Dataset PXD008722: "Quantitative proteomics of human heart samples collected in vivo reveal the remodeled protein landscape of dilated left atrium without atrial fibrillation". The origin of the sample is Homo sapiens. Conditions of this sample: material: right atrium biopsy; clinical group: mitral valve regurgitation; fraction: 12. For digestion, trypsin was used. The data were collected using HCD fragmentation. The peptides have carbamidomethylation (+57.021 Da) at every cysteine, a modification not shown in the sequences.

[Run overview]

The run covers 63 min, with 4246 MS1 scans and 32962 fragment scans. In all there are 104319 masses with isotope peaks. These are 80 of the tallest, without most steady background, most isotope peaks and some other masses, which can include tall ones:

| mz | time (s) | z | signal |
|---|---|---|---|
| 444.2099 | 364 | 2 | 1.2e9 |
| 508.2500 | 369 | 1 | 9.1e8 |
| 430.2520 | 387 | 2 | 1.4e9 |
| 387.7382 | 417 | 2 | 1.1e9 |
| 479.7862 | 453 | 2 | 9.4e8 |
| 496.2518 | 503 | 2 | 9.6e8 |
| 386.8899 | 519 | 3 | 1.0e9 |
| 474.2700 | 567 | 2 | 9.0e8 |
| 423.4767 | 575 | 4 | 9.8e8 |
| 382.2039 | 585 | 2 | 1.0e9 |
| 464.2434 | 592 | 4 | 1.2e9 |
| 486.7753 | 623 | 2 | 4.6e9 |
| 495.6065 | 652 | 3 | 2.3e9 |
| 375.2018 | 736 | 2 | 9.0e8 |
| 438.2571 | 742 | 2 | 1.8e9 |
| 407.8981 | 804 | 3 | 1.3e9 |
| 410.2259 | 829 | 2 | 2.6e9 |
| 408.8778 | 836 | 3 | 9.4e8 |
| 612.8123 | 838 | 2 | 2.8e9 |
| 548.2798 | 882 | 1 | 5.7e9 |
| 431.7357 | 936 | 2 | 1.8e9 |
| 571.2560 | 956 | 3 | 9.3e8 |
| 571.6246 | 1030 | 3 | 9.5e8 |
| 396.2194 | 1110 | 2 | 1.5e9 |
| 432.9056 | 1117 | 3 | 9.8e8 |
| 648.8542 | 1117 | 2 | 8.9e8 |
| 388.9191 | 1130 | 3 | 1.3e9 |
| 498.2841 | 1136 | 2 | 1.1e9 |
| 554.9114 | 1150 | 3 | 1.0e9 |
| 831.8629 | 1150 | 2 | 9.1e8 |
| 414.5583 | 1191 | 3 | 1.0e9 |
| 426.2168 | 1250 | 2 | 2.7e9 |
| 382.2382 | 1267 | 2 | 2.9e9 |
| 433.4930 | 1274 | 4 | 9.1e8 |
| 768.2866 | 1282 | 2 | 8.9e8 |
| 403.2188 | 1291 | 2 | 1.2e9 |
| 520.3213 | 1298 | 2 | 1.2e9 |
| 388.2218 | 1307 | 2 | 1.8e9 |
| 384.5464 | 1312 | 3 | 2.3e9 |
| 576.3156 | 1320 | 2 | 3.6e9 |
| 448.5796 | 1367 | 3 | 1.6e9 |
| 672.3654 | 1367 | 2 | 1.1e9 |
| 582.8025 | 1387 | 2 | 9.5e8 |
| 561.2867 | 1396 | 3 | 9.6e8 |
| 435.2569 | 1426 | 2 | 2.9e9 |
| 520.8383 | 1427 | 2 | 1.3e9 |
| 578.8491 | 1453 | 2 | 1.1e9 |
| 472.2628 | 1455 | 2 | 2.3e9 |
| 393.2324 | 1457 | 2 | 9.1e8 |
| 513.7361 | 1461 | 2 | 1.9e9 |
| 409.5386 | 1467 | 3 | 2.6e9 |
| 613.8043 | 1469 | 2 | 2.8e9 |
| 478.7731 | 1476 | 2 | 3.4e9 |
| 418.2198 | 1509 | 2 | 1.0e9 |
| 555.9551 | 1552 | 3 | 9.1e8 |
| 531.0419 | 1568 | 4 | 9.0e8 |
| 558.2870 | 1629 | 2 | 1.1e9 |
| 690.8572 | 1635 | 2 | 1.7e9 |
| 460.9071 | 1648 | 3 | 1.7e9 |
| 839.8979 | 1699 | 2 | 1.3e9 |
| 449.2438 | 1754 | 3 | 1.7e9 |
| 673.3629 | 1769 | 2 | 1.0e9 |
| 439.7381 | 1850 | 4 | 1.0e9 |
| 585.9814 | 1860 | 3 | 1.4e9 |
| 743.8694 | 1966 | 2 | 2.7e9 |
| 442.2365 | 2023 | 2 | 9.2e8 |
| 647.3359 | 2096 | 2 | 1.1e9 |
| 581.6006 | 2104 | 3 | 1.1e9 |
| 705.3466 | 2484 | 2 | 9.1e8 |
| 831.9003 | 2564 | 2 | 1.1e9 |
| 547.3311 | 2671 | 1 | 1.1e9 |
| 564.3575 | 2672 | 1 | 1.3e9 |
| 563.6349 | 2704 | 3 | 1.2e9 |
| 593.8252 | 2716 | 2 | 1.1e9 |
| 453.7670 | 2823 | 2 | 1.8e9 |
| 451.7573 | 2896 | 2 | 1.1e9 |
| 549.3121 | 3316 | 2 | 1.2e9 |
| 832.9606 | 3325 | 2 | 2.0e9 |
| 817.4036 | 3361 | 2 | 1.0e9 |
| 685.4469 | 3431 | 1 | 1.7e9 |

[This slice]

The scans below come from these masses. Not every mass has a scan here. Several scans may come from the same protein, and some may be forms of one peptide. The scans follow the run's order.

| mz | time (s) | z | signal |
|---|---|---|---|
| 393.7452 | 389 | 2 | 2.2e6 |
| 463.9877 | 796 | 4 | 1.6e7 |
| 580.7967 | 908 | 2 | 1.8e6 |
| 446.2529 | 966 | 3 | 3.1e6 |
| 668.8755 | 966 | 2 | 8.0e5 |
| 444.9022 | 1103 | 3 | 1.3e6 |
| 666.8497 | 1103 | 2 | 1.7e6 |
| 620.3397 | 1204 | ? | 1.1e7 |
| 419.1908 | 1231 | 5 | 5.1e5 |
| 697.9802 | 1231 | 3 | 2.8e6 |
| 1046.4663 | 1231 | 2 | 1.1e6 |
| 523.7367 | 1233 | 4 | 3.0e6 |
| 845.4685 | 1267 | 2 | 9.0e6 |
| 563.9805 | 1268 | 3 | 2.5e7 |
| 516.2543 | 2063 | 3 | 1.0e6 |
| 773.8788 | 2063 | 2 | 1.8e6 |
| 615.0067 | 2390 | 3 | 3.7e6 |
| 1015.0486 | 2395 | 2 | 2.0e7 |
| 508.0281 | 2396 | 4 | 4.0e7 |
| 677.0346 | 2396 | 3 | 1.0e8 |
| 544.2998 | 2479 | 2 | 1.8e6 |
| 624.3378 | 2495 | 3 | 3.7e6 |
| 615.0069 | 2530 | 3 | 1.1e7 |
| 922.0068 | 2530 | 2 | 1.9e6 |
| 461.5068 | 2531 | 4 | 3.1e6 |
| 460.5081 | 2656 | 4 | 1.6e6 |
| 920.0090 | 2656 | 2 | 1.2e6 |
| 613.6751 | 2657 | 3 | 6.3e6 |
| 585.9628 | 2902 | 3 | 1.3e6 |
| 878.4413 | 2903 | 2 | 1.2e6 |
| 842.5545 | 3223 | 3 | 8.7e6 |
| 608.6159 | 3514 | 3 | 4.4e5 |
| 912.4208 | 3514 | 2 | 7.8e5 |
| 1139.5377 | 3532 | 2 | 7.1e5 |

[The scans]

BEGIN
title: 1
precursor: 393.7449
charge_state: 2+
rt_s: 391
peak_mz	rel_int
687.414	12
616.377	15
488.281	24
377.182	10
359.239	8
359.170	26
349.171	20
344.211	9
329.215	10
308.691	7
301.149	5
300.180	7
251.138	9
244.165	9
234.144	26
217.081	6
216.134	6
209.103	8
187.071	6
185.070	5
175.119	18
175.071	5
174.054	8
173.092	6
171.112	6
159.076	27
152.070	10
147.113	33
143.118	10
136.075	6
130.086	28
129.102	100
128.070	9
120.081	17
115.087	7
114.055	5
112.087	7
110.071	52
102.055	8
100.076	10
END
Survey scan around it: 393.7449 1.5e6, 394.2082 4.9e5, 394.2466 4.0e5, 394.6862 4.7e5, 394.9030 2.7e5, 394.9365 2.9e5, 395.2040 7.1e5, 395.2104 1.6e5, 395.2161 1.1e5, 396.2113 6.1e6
Peak annotations: 102.055 immonium E, 112.087 immonium R-NH3, 143.118 a2, 171.112 b2, 175.119 y1, 300.180 y5-NH3^2+, 308.691 y5^2+, 344.211 y6^2+, 359.239 y3, 488.281 y4, 616.377 y5, 687.414 y6
Proposed sequence: VAKEIAR
How sure: high, 95%
From: Protein CutA (CUTA, O60888)

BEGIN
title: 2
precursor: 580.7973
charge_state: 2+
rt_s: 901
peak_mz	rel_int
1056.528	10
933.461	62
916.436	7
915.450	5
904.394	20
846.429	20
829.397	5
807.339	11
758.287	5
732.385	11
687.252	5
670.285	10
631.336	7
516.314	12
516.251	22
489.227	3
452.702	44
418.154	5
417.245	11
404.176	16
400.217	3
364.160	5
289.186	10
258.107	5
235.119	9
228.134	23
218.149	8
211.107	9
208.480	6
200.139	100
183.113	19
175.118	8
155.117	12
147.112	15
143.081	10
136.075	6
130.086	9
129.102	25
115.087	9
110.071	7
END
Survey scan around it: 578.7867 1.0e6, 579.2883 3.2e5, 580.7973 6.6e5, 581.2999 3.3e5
Peak annotations: 115.087 internal AA-CO, 129.102 y1-H2O, 130.086 y1-NH3, 143.081 internal AA, 147.112 y1, 200.139 a2, 211.107 b2-NH3, 218.149 y2, 228.134 b2, 289.186 y3, 400.217 y4-NH3, 417.245 y4, 418.154 internal SNTD, 516.314 y5, 631.336 y6, 732.385 y7, 829.397 y8-NH3, 846.429 y8, 915.450 y9-H2O, 916.436 y9-NH3, 933.461 y9
Proposed sequence: NLSNTDVQAAK
How sure: very high, 99%
From: Cytochrome b-c1 complex subunit 2, mitochondrial (UQCRC2, P22695)

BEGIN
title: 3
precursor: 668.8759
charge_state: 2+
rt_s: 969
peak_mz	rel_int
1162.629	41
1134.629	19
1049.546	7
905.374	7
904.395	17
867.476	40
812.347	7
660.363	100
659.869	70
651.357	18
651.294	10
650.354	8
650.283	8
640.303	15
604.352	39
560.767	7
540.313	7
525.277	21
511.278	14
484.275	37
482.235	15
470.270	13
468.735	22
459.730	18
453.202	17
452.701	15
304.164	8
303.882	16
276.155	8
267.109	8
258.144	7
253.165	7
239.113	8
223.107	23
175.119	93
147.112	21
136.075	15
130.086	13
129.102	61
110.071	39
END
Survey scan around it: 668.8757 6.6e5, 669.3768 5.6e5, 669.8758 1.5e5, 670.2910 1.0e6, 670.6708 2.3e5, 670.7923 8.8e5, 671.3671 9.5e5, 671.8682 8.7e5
Peak annotations: 110.071 immonium H, 175.119 y1, 459.730 b9-H2O^2+, 468.735 b9^2+, 470.270 b4, 525.277 b10^2+, 604.352 y11^2+, 659.869 precursor-H2O^2+, 660.363 precursor-NH3^2+, 867.476 y8, 1049.546 b10, 1134.629 a11, 1162.629 b11
Proposed sequence: EALRGNHSALLR
How sure: high, 90%
From: ABI gene family member 3 (ABI3, Q9P2A4)

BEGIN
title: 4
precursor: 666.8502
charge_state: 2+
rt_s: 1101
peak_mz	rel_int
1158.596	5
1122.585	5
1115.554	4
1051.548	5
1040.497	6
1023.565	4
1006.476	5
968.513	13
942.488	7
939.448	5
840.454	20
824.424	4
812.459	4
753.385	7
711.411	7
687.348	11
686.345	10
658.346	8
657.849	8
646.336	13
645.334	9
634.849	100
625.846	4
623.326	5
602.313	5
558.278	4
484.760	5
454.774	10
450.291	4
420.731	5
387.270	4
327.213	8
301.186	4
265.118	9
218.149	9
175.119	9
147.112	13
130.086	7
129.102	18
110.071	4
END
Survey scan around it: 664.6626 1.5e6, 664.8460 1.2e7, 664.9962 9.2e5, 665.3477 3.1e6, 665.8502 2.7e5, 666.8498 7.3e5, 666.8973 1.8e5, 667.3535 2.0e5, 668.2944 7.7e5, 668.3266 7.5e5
Peak annotations: 129.102 y1-H2O, 130.086 y1-NH3, 147.112 y1, 218.149 y2, 301.186 y3-CH4SO, 327.213 b3, 420.731 b8^2+, 484.760 b9^2+, 558.278 b10^2+, 634.849 precursor-CH4SO^2+, 657.849 precursor-H2O^2+, 658.346 precursor-H2O^2+ 13C, 711.411 b7, 812.459 a8, 840.454 b8, 942.488 y9-CH4SO, 968.513 b9, 1006.476 y9, 1051.548 b10-CH4SO, 1115.554 b10, 1122.585 b11-CH4SO
Proposed sequence: GIRPSSLEQM[Oxidation]AK
How sure: very high, 99%
From: Trifunctional enzyme subunit beta, mitochondrial (HADHB, P55084)

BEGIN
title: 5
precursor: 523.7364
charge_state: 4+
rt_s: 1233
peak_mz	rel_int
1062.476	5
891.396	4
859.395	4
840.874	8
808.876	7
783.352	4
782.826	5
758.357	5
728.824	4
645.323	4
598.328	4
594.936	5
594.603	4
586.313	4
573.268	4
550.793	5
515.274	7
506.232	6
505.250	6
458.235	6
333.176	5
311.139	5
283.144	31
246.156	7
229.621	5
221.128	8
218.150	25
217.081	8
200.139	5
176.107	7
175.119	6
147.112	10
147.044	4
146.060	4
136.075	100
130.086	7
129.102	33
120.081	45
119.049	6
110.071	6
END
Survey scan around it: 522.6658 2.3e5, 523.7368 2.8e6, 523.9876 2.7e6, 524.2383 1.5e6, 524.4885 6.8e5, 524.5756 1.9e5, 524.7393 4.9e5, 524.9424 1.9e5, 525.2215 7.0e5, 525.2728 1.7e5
Peak annotations: 110.071 immonium H, 120.081 immonium F, 129.102 y1-H2O, 130.086 y1-NH3, 136.075 immonium Y, 147.112 y1, 200.139 y2-H2O, 217.081 internal TD, 218.150 y2, 283.144 a2, 311.139 b2, 333.176 y3, 594.603 y14^3+, 594.936 y14^3+ 13C, 598.328 y5, 645.323 y10^2+, 758.357 y6, 808.876 y13-CH4SO^2+, 840.874 y13^2+, 859.395 y14-CH4SO^2+, 891.396 y14^2+, 1062.476 y8
Proposed sequence: YFTDEM[Oxidation]KVNW[Trp->Kynurenin]CHKDAK
How sure: high, 85%
From: Myomesin-2 (MYOM2, P54296)

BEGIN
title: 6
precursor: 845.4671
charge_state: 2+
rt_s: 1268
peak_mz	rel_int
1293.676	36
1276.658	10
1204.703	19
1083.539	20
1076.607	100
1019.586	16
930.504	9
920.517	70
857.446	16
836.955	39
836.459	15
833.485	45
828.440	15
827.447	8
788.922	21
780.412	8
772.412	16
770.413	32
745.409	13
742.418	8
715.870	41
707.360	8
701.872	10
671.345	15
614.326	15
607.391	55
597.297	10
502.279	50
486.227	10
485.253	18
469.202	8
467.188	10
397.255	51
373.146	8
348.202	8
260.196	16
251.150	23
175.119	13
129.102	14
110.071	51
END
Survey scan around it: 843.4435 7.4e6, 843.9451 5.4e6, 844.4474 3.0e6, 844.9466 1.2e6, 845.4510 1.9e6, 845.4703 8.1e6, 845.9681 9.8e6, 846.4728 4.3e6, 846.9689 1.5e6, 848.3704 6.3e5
Peak annotations: 110.071 immonium H, 129.102 y1-H2O, 251.150 internal IH, 260.196 y2, 348.202 internal PIH, 373.146 internal SGNN, 397.255 y3, 469.202 b5-NH3, 486.227 b5, 597.297 b6-NH3, 607.391 y5, 614.326 b6, 671.345 b7, 707.360 b14-NH3^2+, 715.870 b14^2+, 742.418 a8, 745.409 y14^2+, 770.413 b8, 772.412 b15^2+, 780.412 y15-NH3^2+, 788.922 y15^2+, 833.485 y7, 836.459 precursor-H2O^2+, 836.955 precursor-NH3^2+, 857.446 b9, 920.517 y8, 1019.586 y9, 1076.607 y10, 1083.539 b11, 1204.703 y11, 1276.658 b13-NH3, 1293.676 b13
Proposed sequence: ISGNNKGVSPEPIHLK
How sure: very high, 99%
From: Dynamin-1-like protein (DNM1L, O00429)

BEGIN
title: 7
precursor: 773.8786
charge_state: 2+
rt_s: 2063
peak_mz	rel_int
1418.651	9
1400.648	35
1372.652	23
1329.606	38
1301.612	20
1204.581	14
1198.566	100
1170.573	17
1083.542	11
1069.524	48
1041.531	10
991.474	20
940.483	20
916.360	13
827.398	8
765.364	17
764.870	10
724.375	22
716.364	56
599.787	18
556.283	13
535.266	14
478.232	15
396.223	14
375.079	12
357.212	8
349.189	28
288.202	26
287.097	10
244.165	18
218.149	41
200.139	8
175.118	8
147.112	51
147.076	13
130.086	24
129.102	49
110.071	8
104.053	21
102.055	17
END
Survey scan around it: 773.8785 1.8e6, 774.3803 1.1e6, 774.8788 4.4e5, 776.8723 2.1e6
Against scan 4, the neutral mass is about 214.06 Da heavier. Shared peaks include scan 4's y1 and y2. Shifted by that mass: that scan's b10 to 1329.606 (b12 here).
Peak annotations: 102.055 immonium E, 104.053 immonium M, 129.102 y1-H2O, 130.086 y1-NH3, 147.112 y1, 200.139 y2-H2O, 218.149 y2, 287.097 b3, 349.189 y3, 478.232 y4, 535.266 b10^2+, 556.283 b5, 599.787 b11^2+, 716.364 y13^2+, 764.870 precursor-H2O^2+, 765.364 precursor-NH3^2+, 827.398 b8, 940.483 b9, 991.474 y9, 1041.531 a10, 1069.524 b10, 1170.573 a11, 1198.566 b11, 1301.612 a12, 1329.606 b12, 1372.652 a13, 1400.648 b13
Proposed sequence: DNGIRPSSLEQ[Deamidated]MAK
How sure: very high, 99%
From: Trifunctional enzyme subunit beta, mitochondrial (HADHB, P55084)

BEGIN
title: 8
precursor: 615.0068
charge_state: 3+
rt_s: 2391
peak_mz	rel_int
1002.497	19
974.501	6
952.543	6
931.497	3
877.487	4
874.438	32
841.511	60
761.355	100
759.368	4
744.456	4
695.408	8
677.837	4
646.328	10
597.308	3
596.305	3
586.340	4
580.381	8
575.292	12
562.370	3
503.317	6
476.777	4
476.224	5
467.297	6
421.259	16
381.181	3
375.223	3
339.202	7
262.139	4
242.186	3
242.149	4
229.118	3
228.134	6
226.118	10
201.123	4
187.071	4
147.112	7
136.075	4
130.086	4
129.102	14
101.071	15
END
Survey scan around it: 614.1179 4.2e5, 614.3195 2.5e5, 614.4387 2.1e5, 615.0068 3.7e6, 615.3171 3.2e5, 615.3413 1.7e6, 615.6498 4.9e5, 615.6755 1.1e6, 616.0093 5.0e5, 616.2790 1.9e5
Peak annotations: 101.071 immonium Q, 129.102 y1-H2O, 130.086 y1-NH3, 147.112 y1, 187.071 internal AD, 201.123 internal EV-CO, 226.118 internal QP, 229.118 internal EV, 242.149 internal LQ, 242.186 internal LK, 262.139 y2, 339.202 internal LQP, 375.223 y3, 381.181 b6^2+, 421.259 y7^2+, 467.297 internal PQLK, 476.224 b3, 476.777 y8-NH3^2+, 503.317 y4, 575.292 b4, 580.381 internal PQLKI, 646.328 b5, 695.408 internal PQLKID, 744.456 y6, 761.355 b6, 841.511 y7, 874.438 b7, 952.543 y8-NH3, 974.501 a8, 1002.497 b8
Proposed sequence: RW[Trp->Kynurenin]EVADLQPQLKIDK
How sure: high, 85%
From: Cytochrome b-c1 complex subunit 2, mitochondrial (UQCRC2, P22695)

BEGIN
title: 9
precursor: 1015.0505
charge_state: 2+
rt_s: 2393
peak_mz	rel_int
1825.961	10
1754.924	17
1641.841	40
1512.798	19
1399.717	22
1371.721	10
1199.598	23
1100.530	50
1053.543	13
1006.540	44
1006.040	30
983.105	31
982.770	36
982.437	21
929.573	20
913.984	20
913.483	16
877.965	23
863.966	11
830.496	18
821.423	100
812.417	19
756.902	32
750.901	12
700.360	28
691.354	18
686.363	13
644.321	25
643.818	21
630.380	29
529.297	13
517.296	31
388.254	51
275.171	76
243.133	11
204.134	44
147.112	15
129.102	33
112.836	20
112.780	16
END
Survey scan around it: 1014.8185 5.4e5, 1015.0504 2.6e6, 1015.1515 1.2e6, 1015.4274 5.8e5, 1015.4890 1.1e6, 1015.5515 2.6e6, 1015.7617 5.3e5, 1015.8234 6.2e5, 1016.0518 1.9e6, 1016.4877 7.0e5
Peak annotations: 129.102 y1-H2O, 147.112 y1, 204.134 y2, 243.133 internal LE, 275.171 y3, 388.254 y4, 517.296 y5, 529.297 b5, 630.380 y6, 643.818 b12^2+, 644.321 b6, 691.354 b13-H2O^2+, 700.360 b13^2+, 750.901 y14^2+, 756.902 b14^2+, 812.417 b15-H2O^2+, 821.423 b15^2+, 830.496 y8, 877.965 b16^2+, 913.483 b17^2+, 913.984 b17^2+ 13C, 929.573 y9, 1006.040 precursor-H2O^2+, 1006.540 precursor-NH3^2+, 1100.530 b10, 1199.598 b11, 1371.721 a13, 1399.717 b13, 1512.798 b14, 1641.841 b15, 1754.924 b16, 1825.961 b17
Proposed sequence: ATLKDDRGQDVSILEIAGK
How sure: very high, 99%
From: Myomesin-2 (MYOM2, P54296)

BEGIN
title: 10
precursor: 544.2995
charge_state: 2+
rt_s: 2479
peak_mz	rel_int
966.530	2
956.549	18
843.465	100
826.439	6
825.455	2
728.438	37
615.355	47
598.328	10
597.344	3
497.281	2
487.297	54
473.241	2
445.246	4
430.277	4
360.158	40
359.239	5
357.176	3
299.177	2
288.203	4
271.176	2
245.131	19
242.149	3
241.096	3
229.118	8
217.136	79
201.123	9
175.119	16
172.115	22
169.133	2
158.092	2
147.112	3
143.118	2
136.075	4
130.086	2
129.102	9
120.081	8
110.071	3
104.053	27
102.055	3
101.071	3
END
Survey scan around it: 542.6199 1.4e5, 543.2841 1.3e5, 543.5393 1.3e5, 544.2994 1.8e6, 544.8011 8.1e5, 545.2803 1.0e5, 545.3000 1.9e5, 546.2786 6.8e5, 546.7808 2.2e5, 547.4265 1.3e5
Peak annotations: 101.071 immonium Q, 104.053 immonium M, 158.092 y1-NH3, 175.119 y1, 201.123 internal LD-CO, 217.136 a2, 229.118 internal LD, 242.149 internal LQ, 245.131 b2, 271.176 y2-NH3, 288.203 y2, 357.176 internal DLQ, 359.239 y3, 360.158 b3, 430.277 y4, 445.246 a4, 473.241 b4, 487.297 y5, 598.328 y6-NH3, 615.355 y6, 728.438 y7, 825.455 y8-H2O, 826.439 y8-NH3, 843.465 y8, 956.549 y9
Proposed sequence: MLDLQGAALR
How sure: very high, 99%
From: ABI gene family member 3 (ABI3, Q9P2A4)

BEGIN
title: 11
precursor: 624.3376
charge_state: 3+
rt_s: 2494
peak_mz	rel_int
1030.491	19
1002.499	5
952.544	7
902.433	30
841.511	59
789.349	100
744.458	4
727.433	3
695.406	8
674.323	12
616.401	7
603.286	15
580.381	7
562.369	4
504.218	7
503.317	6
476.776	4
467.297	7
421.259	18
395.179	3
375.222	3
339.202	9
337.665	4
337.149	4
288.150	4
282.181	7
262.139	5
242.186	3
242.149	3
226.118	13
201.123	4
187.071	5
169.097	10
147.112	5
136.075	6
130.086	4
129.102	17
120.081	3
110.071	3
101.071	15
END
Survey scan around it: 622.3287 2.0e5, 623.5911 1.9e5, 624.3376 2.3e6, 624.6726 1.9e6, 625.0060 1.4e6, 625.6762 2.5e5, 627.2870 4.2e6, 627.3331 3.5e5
Compared with scan 8, this peptide measures about 27.99 Da heavier. Shared peaks include scan 8's y1, y2, y3, y4, y6, y7 and y7^2+. Shifted by that mass, divided by the ion's charge: scan 8's b3 to 504.218, b4 to 603.286, b5 to 674.323, b6 to 789.349, b6^2+ to 395.179.
Peak annotations: 101.071 immonium Q, 129.102 y1-H2O, 130.086 y1-NH3, 147.112 y1, 187.071 internal AD, 226.118 internal QP, 242.149 internal LQ, 242.186 internal LK, 262.139 y2, 337.665 b5^2+, 339.202 internal LQP, 375.222 y3, 395.179 b6^2+, 421.259 y7^2+, 467.297 internal PQLK, 476.776 y8-NH3^2+, 503.317 y4, 504.218 b3, 580.381 internal PQLKI, 603.286 b4, 616.401 y5, 674.323 b5, 695.406 internal PQLKID, 727.433 y6-NH3, 744.458 y6, 789.349 b6, 841.511 y7, 902.433 b7, 952.544 y8-NH3, 1002.499 a8, 1030.491 b8
Proposed sequence: RW[Dioxidation]EVADLQPQLKIDK
How sure: high, 85%
From: Cytochrome b-c1 complex subunit 2, mitochondrial (UQCRC2, P22695)

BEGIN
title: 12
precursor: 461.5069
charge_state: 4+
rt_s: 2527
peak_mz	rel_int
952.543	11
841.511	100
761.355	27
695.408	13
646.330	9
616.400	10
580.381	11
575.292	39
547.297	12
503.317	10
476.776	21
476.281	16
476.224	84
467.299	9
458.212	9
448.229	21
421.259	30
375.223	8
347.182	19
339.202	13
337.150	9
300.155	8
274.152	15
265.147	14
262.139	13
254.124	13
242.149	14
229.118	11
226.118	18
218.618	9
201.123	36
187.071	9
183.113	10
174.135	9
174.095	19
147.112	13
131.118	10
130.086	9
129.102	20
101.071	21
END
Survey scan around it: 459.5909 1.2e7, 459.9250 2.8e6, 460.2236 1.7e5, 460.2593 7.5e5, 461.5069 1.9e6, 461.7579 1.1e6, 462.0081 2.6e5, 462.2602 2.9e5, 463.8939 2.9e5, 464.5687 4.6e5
Same neutral mass as scan 8, in a different charge state, but 2 min later. The peaks in common include scan 8's b5, b6, y1, y2, y3, y4, y7 and y7^2+.
Peak annotations: 101.071 immonium Q, 129.102 y1-H2O, 130.086 y1-NH3, 147.112 y1, 174.095 b2^2+, 187.071 internal AD, 201.123 internal EV-CO, 226.118 internal QP, 229.118 internal EV, 242.149 internal LQ, 262.139 y2, 300.155 internal EVA, 339.202 internal LQP, 347.182 b2, 375.223 y3, 421.259 y7^2+, 448.229 a3, 458.212 b3-H2O, 467.299 internal PQLK, 476.224 b3, 476.281 y8-H2O^2+, 476.776 y8-NH3^2+, 503.317 y4, 547.297 a4, 575.292 b4, 580.381 internal PQLKI, 616.400 y5, 646.330 b5, 695.408 internal PQLKID, 761.355 b6, 841.511 y7, 952.543 y8-NH3
Proposed sequence: RW[Trp->Kynurenin]EVADLQPQLKIDK
How sure: high, 90%
From: Cytochrome b-c1 complex subunit 2, mitochondrial (UQCRC2, P22695)

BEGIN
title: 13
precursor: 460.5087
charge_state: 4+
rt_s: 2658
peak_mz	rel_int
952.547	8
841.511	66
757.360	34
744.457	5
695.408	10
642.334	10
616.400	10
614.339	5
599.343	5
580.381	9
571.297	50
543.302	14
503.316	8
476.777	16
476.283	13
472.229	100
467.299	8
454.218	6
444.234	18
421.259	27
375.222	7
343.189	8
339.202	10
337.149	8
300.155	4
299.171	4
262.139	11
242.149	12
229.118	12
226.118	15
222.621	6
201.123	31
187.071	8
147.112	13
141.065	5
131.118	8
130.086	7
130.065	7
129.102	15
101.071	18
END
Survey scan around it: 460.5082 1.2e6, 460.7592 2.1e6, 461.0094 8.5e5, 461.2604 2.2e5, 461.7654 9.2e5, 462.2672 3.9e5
Relative to scan 12, the neutral mass is about 3.99 Da lighter. Recurring here: scan 12's y1, y2, y3, y4, y5, y7 and y7^2+. Shifted by that mass: scan 12's b2 to 343.189, b3 to 472.229, b4 to 571.297, b5 to 642.334, b6 to 757.360.
Peak annotations: 101.071 immonium Q, 129.102 y1-H2O, 130.086 y1-NH3, 147.112 y1, 187.071 internal AD, 201.123 internal EV-CO, 226.118 internal QP, 229.118 internal EV, 242.149 internal LQ, 262.139 y2, 300.155 internal EVA, 339.202 internal LQP, 343.189 b2, 375.222 y3, 421.259 y7^2+, 444.234 a3, 454.218 b3-H2O, 467.299 internal PQLK, 472.229 b3, 476.283 y8-H2O^2+, 476.777 y8-NH3^2+, 503.316 y4, 543.302 a4, 571.297 b4, 580.381 internal PQLKI, 599.343 y10^2+, 614.339 a5, 616.400 y5, 642.334 b5, 695.408 internal PQLKID, 744.457 y6, 757.360 b6, 841.511 y7, 952.547 y8-NH3
Proposed sequence: RWEVADLQPQLKIDK
How sure: very high, 99%
From: Cytochrome b-c1 complex subunit 2, mitochondrial (UQCRC2, P22695)

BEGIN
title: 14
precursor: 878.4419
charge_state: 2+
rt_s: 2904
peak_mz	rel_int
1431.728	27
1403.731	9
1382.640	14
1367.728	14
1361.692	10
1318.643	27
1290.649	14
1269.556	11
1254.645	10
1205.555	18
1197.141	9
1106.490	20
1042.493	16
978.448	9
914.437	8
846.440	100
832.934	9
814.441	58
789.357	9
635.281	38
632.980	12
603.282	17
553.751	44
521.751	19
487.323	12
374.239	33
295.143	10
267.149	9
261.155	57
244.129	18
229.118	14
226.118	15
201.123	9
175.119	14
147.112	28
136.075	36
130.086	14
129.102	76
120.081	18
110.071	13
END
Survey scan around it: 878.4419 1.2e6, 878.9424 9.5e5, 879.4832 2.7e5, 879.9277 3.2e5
Peak annotations: 129.102 y1-H2O, 130.086 y1-NH3, 136.075 immonium Y, 147.112 y1, 244.129 y2-NH3, 261.155 y2, 374.239 y3, 487.323 y4, 553.751 b9^2+, 635.281 b10^2+, 846.440 precursor-CH4SO^2+, 914.437 b8-CH4SO, 1042.493 b9-CH4SO, 1106.490 b9, 1205.555 b10-CH4SO, 1269.556 b10, 1318.643 b11-CH4SO, 1382.640 b11, 1431.728 b12-CH4SO
Proposed sequence: M[Oxidation]M[Oxidation]ALDREVQYLLNK
How sure: high, 90%
From: Hypoxia up-regulated protein 1 (HYOU1, Q9Y4L1)

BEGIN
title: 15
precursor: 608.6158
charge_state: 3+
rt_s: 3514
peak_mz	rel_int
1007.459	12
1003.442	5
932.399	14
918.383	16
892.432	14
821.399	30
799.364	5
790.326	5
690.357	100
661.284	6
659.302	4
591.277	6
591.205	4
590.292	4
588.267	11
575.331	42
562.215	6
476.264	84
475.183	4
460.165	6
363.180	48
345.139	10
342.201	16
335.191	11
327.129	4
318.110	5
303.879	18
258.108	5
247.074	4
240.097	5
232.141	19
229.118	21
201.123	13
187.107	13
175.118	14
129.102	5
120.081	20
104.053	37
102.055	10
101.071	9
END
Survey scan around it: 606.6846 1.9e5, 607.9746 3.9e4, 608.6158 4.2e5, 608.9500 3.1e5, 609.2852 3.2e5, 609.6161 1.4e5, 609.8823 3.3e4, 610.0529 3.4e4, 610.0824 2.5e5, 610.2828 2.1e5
Peak annotations: 104.053 immonium M, 175.118 y1, 201.123 a2, 229.118 b2, 232.141 y2, 247.074 internal MD, 318.110 internal MDA, 342.201 b3, 345.139 internal DAGT, 363.180 y3, 475.183 internal DLMD, 476.264 y4, 575.331 y5, 588.267 b5, 659.302 b6, 690.357 y6, 799.364 b8-H2O, 821.399 y7, 892.432 y8, 932.399 b9, 1003.442 b10, 1007.459 y9
Proposed sequence: LDLMDAGTDAMDVLMGR
How sure: very high, 99%
From: Dynamin-1-like protein (DNM1L, O00429)

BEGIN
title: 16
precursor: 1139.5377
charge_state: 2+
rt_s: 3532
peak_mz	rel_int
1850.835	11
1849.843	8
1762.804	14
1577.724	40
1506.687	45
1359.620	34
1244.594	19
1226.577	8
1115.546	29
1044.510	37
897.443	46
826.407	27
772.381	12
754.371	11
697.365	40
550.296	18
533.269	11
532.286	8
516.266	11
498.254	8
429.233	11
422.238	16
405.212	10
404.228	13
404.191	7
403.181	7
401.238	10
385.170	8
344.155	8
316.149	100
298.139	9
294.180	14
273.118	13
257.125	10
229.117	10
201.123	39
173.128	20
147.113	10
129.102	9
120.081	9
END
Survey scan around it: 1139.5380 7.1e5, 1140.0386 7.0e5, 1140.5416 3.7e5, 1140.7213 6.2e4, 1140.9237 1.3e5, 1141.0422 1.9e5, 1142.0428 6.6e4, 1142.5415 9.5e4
Peak annotations: 120.081 immonium F, 129.102 y1-H2O, 147.113 y1, 173.128 a2, 201.123 b2, 229.117 internal LD, 257.125 internal QQ, 273.118 internal SGQ, 294.180 y2, 298.139 b3-H2O, 316.149 b3, 344.155 internal SGQA, 401.238 a4, 404.191 internal FQQ, 404.228 y3-H2O, 405.212 y3-NH3, 422.238 y3, 429.233 b4, 498.254 b5-H2O, 516.266 b5, 532.286 y4-H2O, 533.269 y4-NH3, 550.296 y4, 697.365 y5, 754.371 b8-H2O, 772.381 b8, 826.407 y6, 897.443 y7, 1044.510 y8, 1115.546 y9, 1226.577 y10-H2O, 1244.594 y10, 1359.620 y11, 1506.687 y12, 1577.724 y13, 1762.804 y15, 1849.843 y16, 1850.835 y16 13C
Proposed sequence: SLDLSGQAFDEAFAEFQQFK
How sure: very high, 99%
From: Myomesin-2 (MYOM2, P54296)

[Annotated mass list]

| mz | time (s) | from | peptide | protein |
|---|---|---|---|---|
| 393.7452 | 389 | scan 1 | VAKEIAR | CUTA |
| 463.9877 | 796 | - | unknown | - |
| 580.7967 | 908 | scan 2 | NLSNTDVQAAK | UQCRC2 |
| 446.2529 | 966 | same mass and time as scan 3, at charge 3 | EALRGNHSALLR | ABI3 |
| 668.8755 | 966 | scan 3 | EALRGNHSALLR | ABI3 |
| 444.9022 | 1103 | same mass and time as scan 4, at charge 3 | GIRPSSLEQM[Oxidation]AK | HADHB |
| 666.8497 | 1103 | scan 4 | GIRPSSLEQM[Oxidation]AK | HADHB |
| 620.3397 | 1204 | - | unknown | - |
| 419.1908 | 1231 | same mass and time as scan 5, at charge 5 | YFTDEM[Oxidation]KVNW[Trp->Kynurenin]CHKDAK | MYOM2 |
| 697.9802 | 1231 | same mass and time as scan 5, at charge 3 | YFTDEM[Oxidation]KVNW[Trp->Kynurenin]CHKDAK | MYOM2 |
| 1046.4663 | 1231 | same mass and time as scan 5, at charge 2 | YFTDEM[Oxidation]KVNW[Trp->Kynurenin]CHKDAK | MYOM2 |
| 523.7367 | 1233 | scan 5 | YFTDEM[Oxidation]KVNW[Trp->Kynurenin]CHKDAK | MYOM2 |
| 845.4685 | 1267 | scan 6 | ISGNNKGVSPEPIHLK | DNM1L |
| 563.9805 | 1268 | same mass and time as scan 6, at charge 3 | ISGNNKGVSPEPIHLK | DNM1L |
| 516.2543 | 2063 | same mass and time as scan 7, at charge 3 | DNGIRPSSLEQ[Deamidated]MAK | HADHB |
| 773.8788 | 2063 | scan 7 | DNGIRPSSLEQ[Deamidated]MAK | HADHB |
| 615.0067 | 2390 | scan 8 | RW[Trp->Kynurenin]EVADLQPQLKIDK | UQCRC2 |
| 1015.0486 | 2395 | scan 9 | ATLKDDRGQDVSILEIAGK | MYOM2 |
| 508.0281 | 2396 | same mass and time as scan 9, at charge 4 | ATLKDDRGQDVSILEIAGK | MYOM2 |
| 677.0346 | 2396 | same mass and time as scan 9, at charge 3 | ATLKDDRGQDVSILEIAGK | MYOM2 |
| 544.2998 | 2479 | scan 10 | MLDLQGAALR | ABI3 |
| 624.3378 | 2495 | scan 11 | RW[Dioxidation]EVADLQPQLKIDK | UQCRC2 |
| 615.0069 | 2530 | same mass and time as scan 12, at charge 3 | RW[Trp->Kynurenin]EVADLQPQLKIDK | UQCRC2 |
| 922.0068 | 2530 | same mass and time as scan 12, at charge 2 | RW[Trp->Kynurenin]EVADLQPQLKIDK | UQCRC2 |
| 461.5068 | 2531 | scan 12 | RW[Trp->Kynurenin]EVADLQPQLKIDK | UQCRC2 |
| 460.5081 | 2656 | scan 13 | RWEVADLQPQLKIDK | UQCRC2 |
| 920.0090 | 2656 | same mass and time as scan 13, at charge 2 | RWEVADLQPQLKIDK | UQCRC2 |
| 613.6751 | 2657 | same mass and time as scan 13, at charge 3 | RWEVADLQPQLKIDK | UQCRC2 |
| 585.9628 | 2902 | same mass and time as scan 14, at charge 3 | M[Oxidation]M[Oxidation]ALDREVQYLLNK | HYOU1 |
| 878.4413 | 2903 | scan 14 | M[Oxidation]M[Oxidation]ALDREVQYLLNK | HYOU1 |
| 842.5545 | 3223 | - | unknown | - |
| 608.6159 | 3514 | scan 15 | LDLMDAGTDAMDVLMGR | DNM1L |
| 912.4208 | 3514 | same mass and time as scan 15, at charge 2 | LDLMDAGTDAMDVLMGR | DNM1L |
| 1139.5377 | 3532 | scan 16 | SLDLSGQAFDEAFAEFQQFK | MYOM2 |

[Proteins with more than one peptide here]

- Scans 2, 8, 11, 12 and 13: 2 peptides of Cytochrome b-c1 complex subunit 2, mitochondrial (UQCRC2, P22695). These scans cover residues 148-162 and 365-375 of its 453 residues.
- Scans 3 and 10: 2 peptides of ABI gene family member 3 (ABI3, Q9P2A4). These scans cover residues 17-28 and 75-84 of its 366 residues.
- Scans 4 and 7: 2 peptides of Trifunctional enzyme subunit beta, mitochondrial (HADHB, P55084). These scans cover residues 278-291 of its 474 residues.
- Scans 5, 9 and 16: 3 peptides of Myomesin-2 (MYOM2, P54296). These scans cover residues 1200-1218, 1255-1270 and 1315-1334 of its 1465 residues.
- Scans 6 and 15: 2 peptides of Dynamin-1-like protein (DNM1L, O00429). These scans cover residues 118-133 and 217-233 of its 736 residues.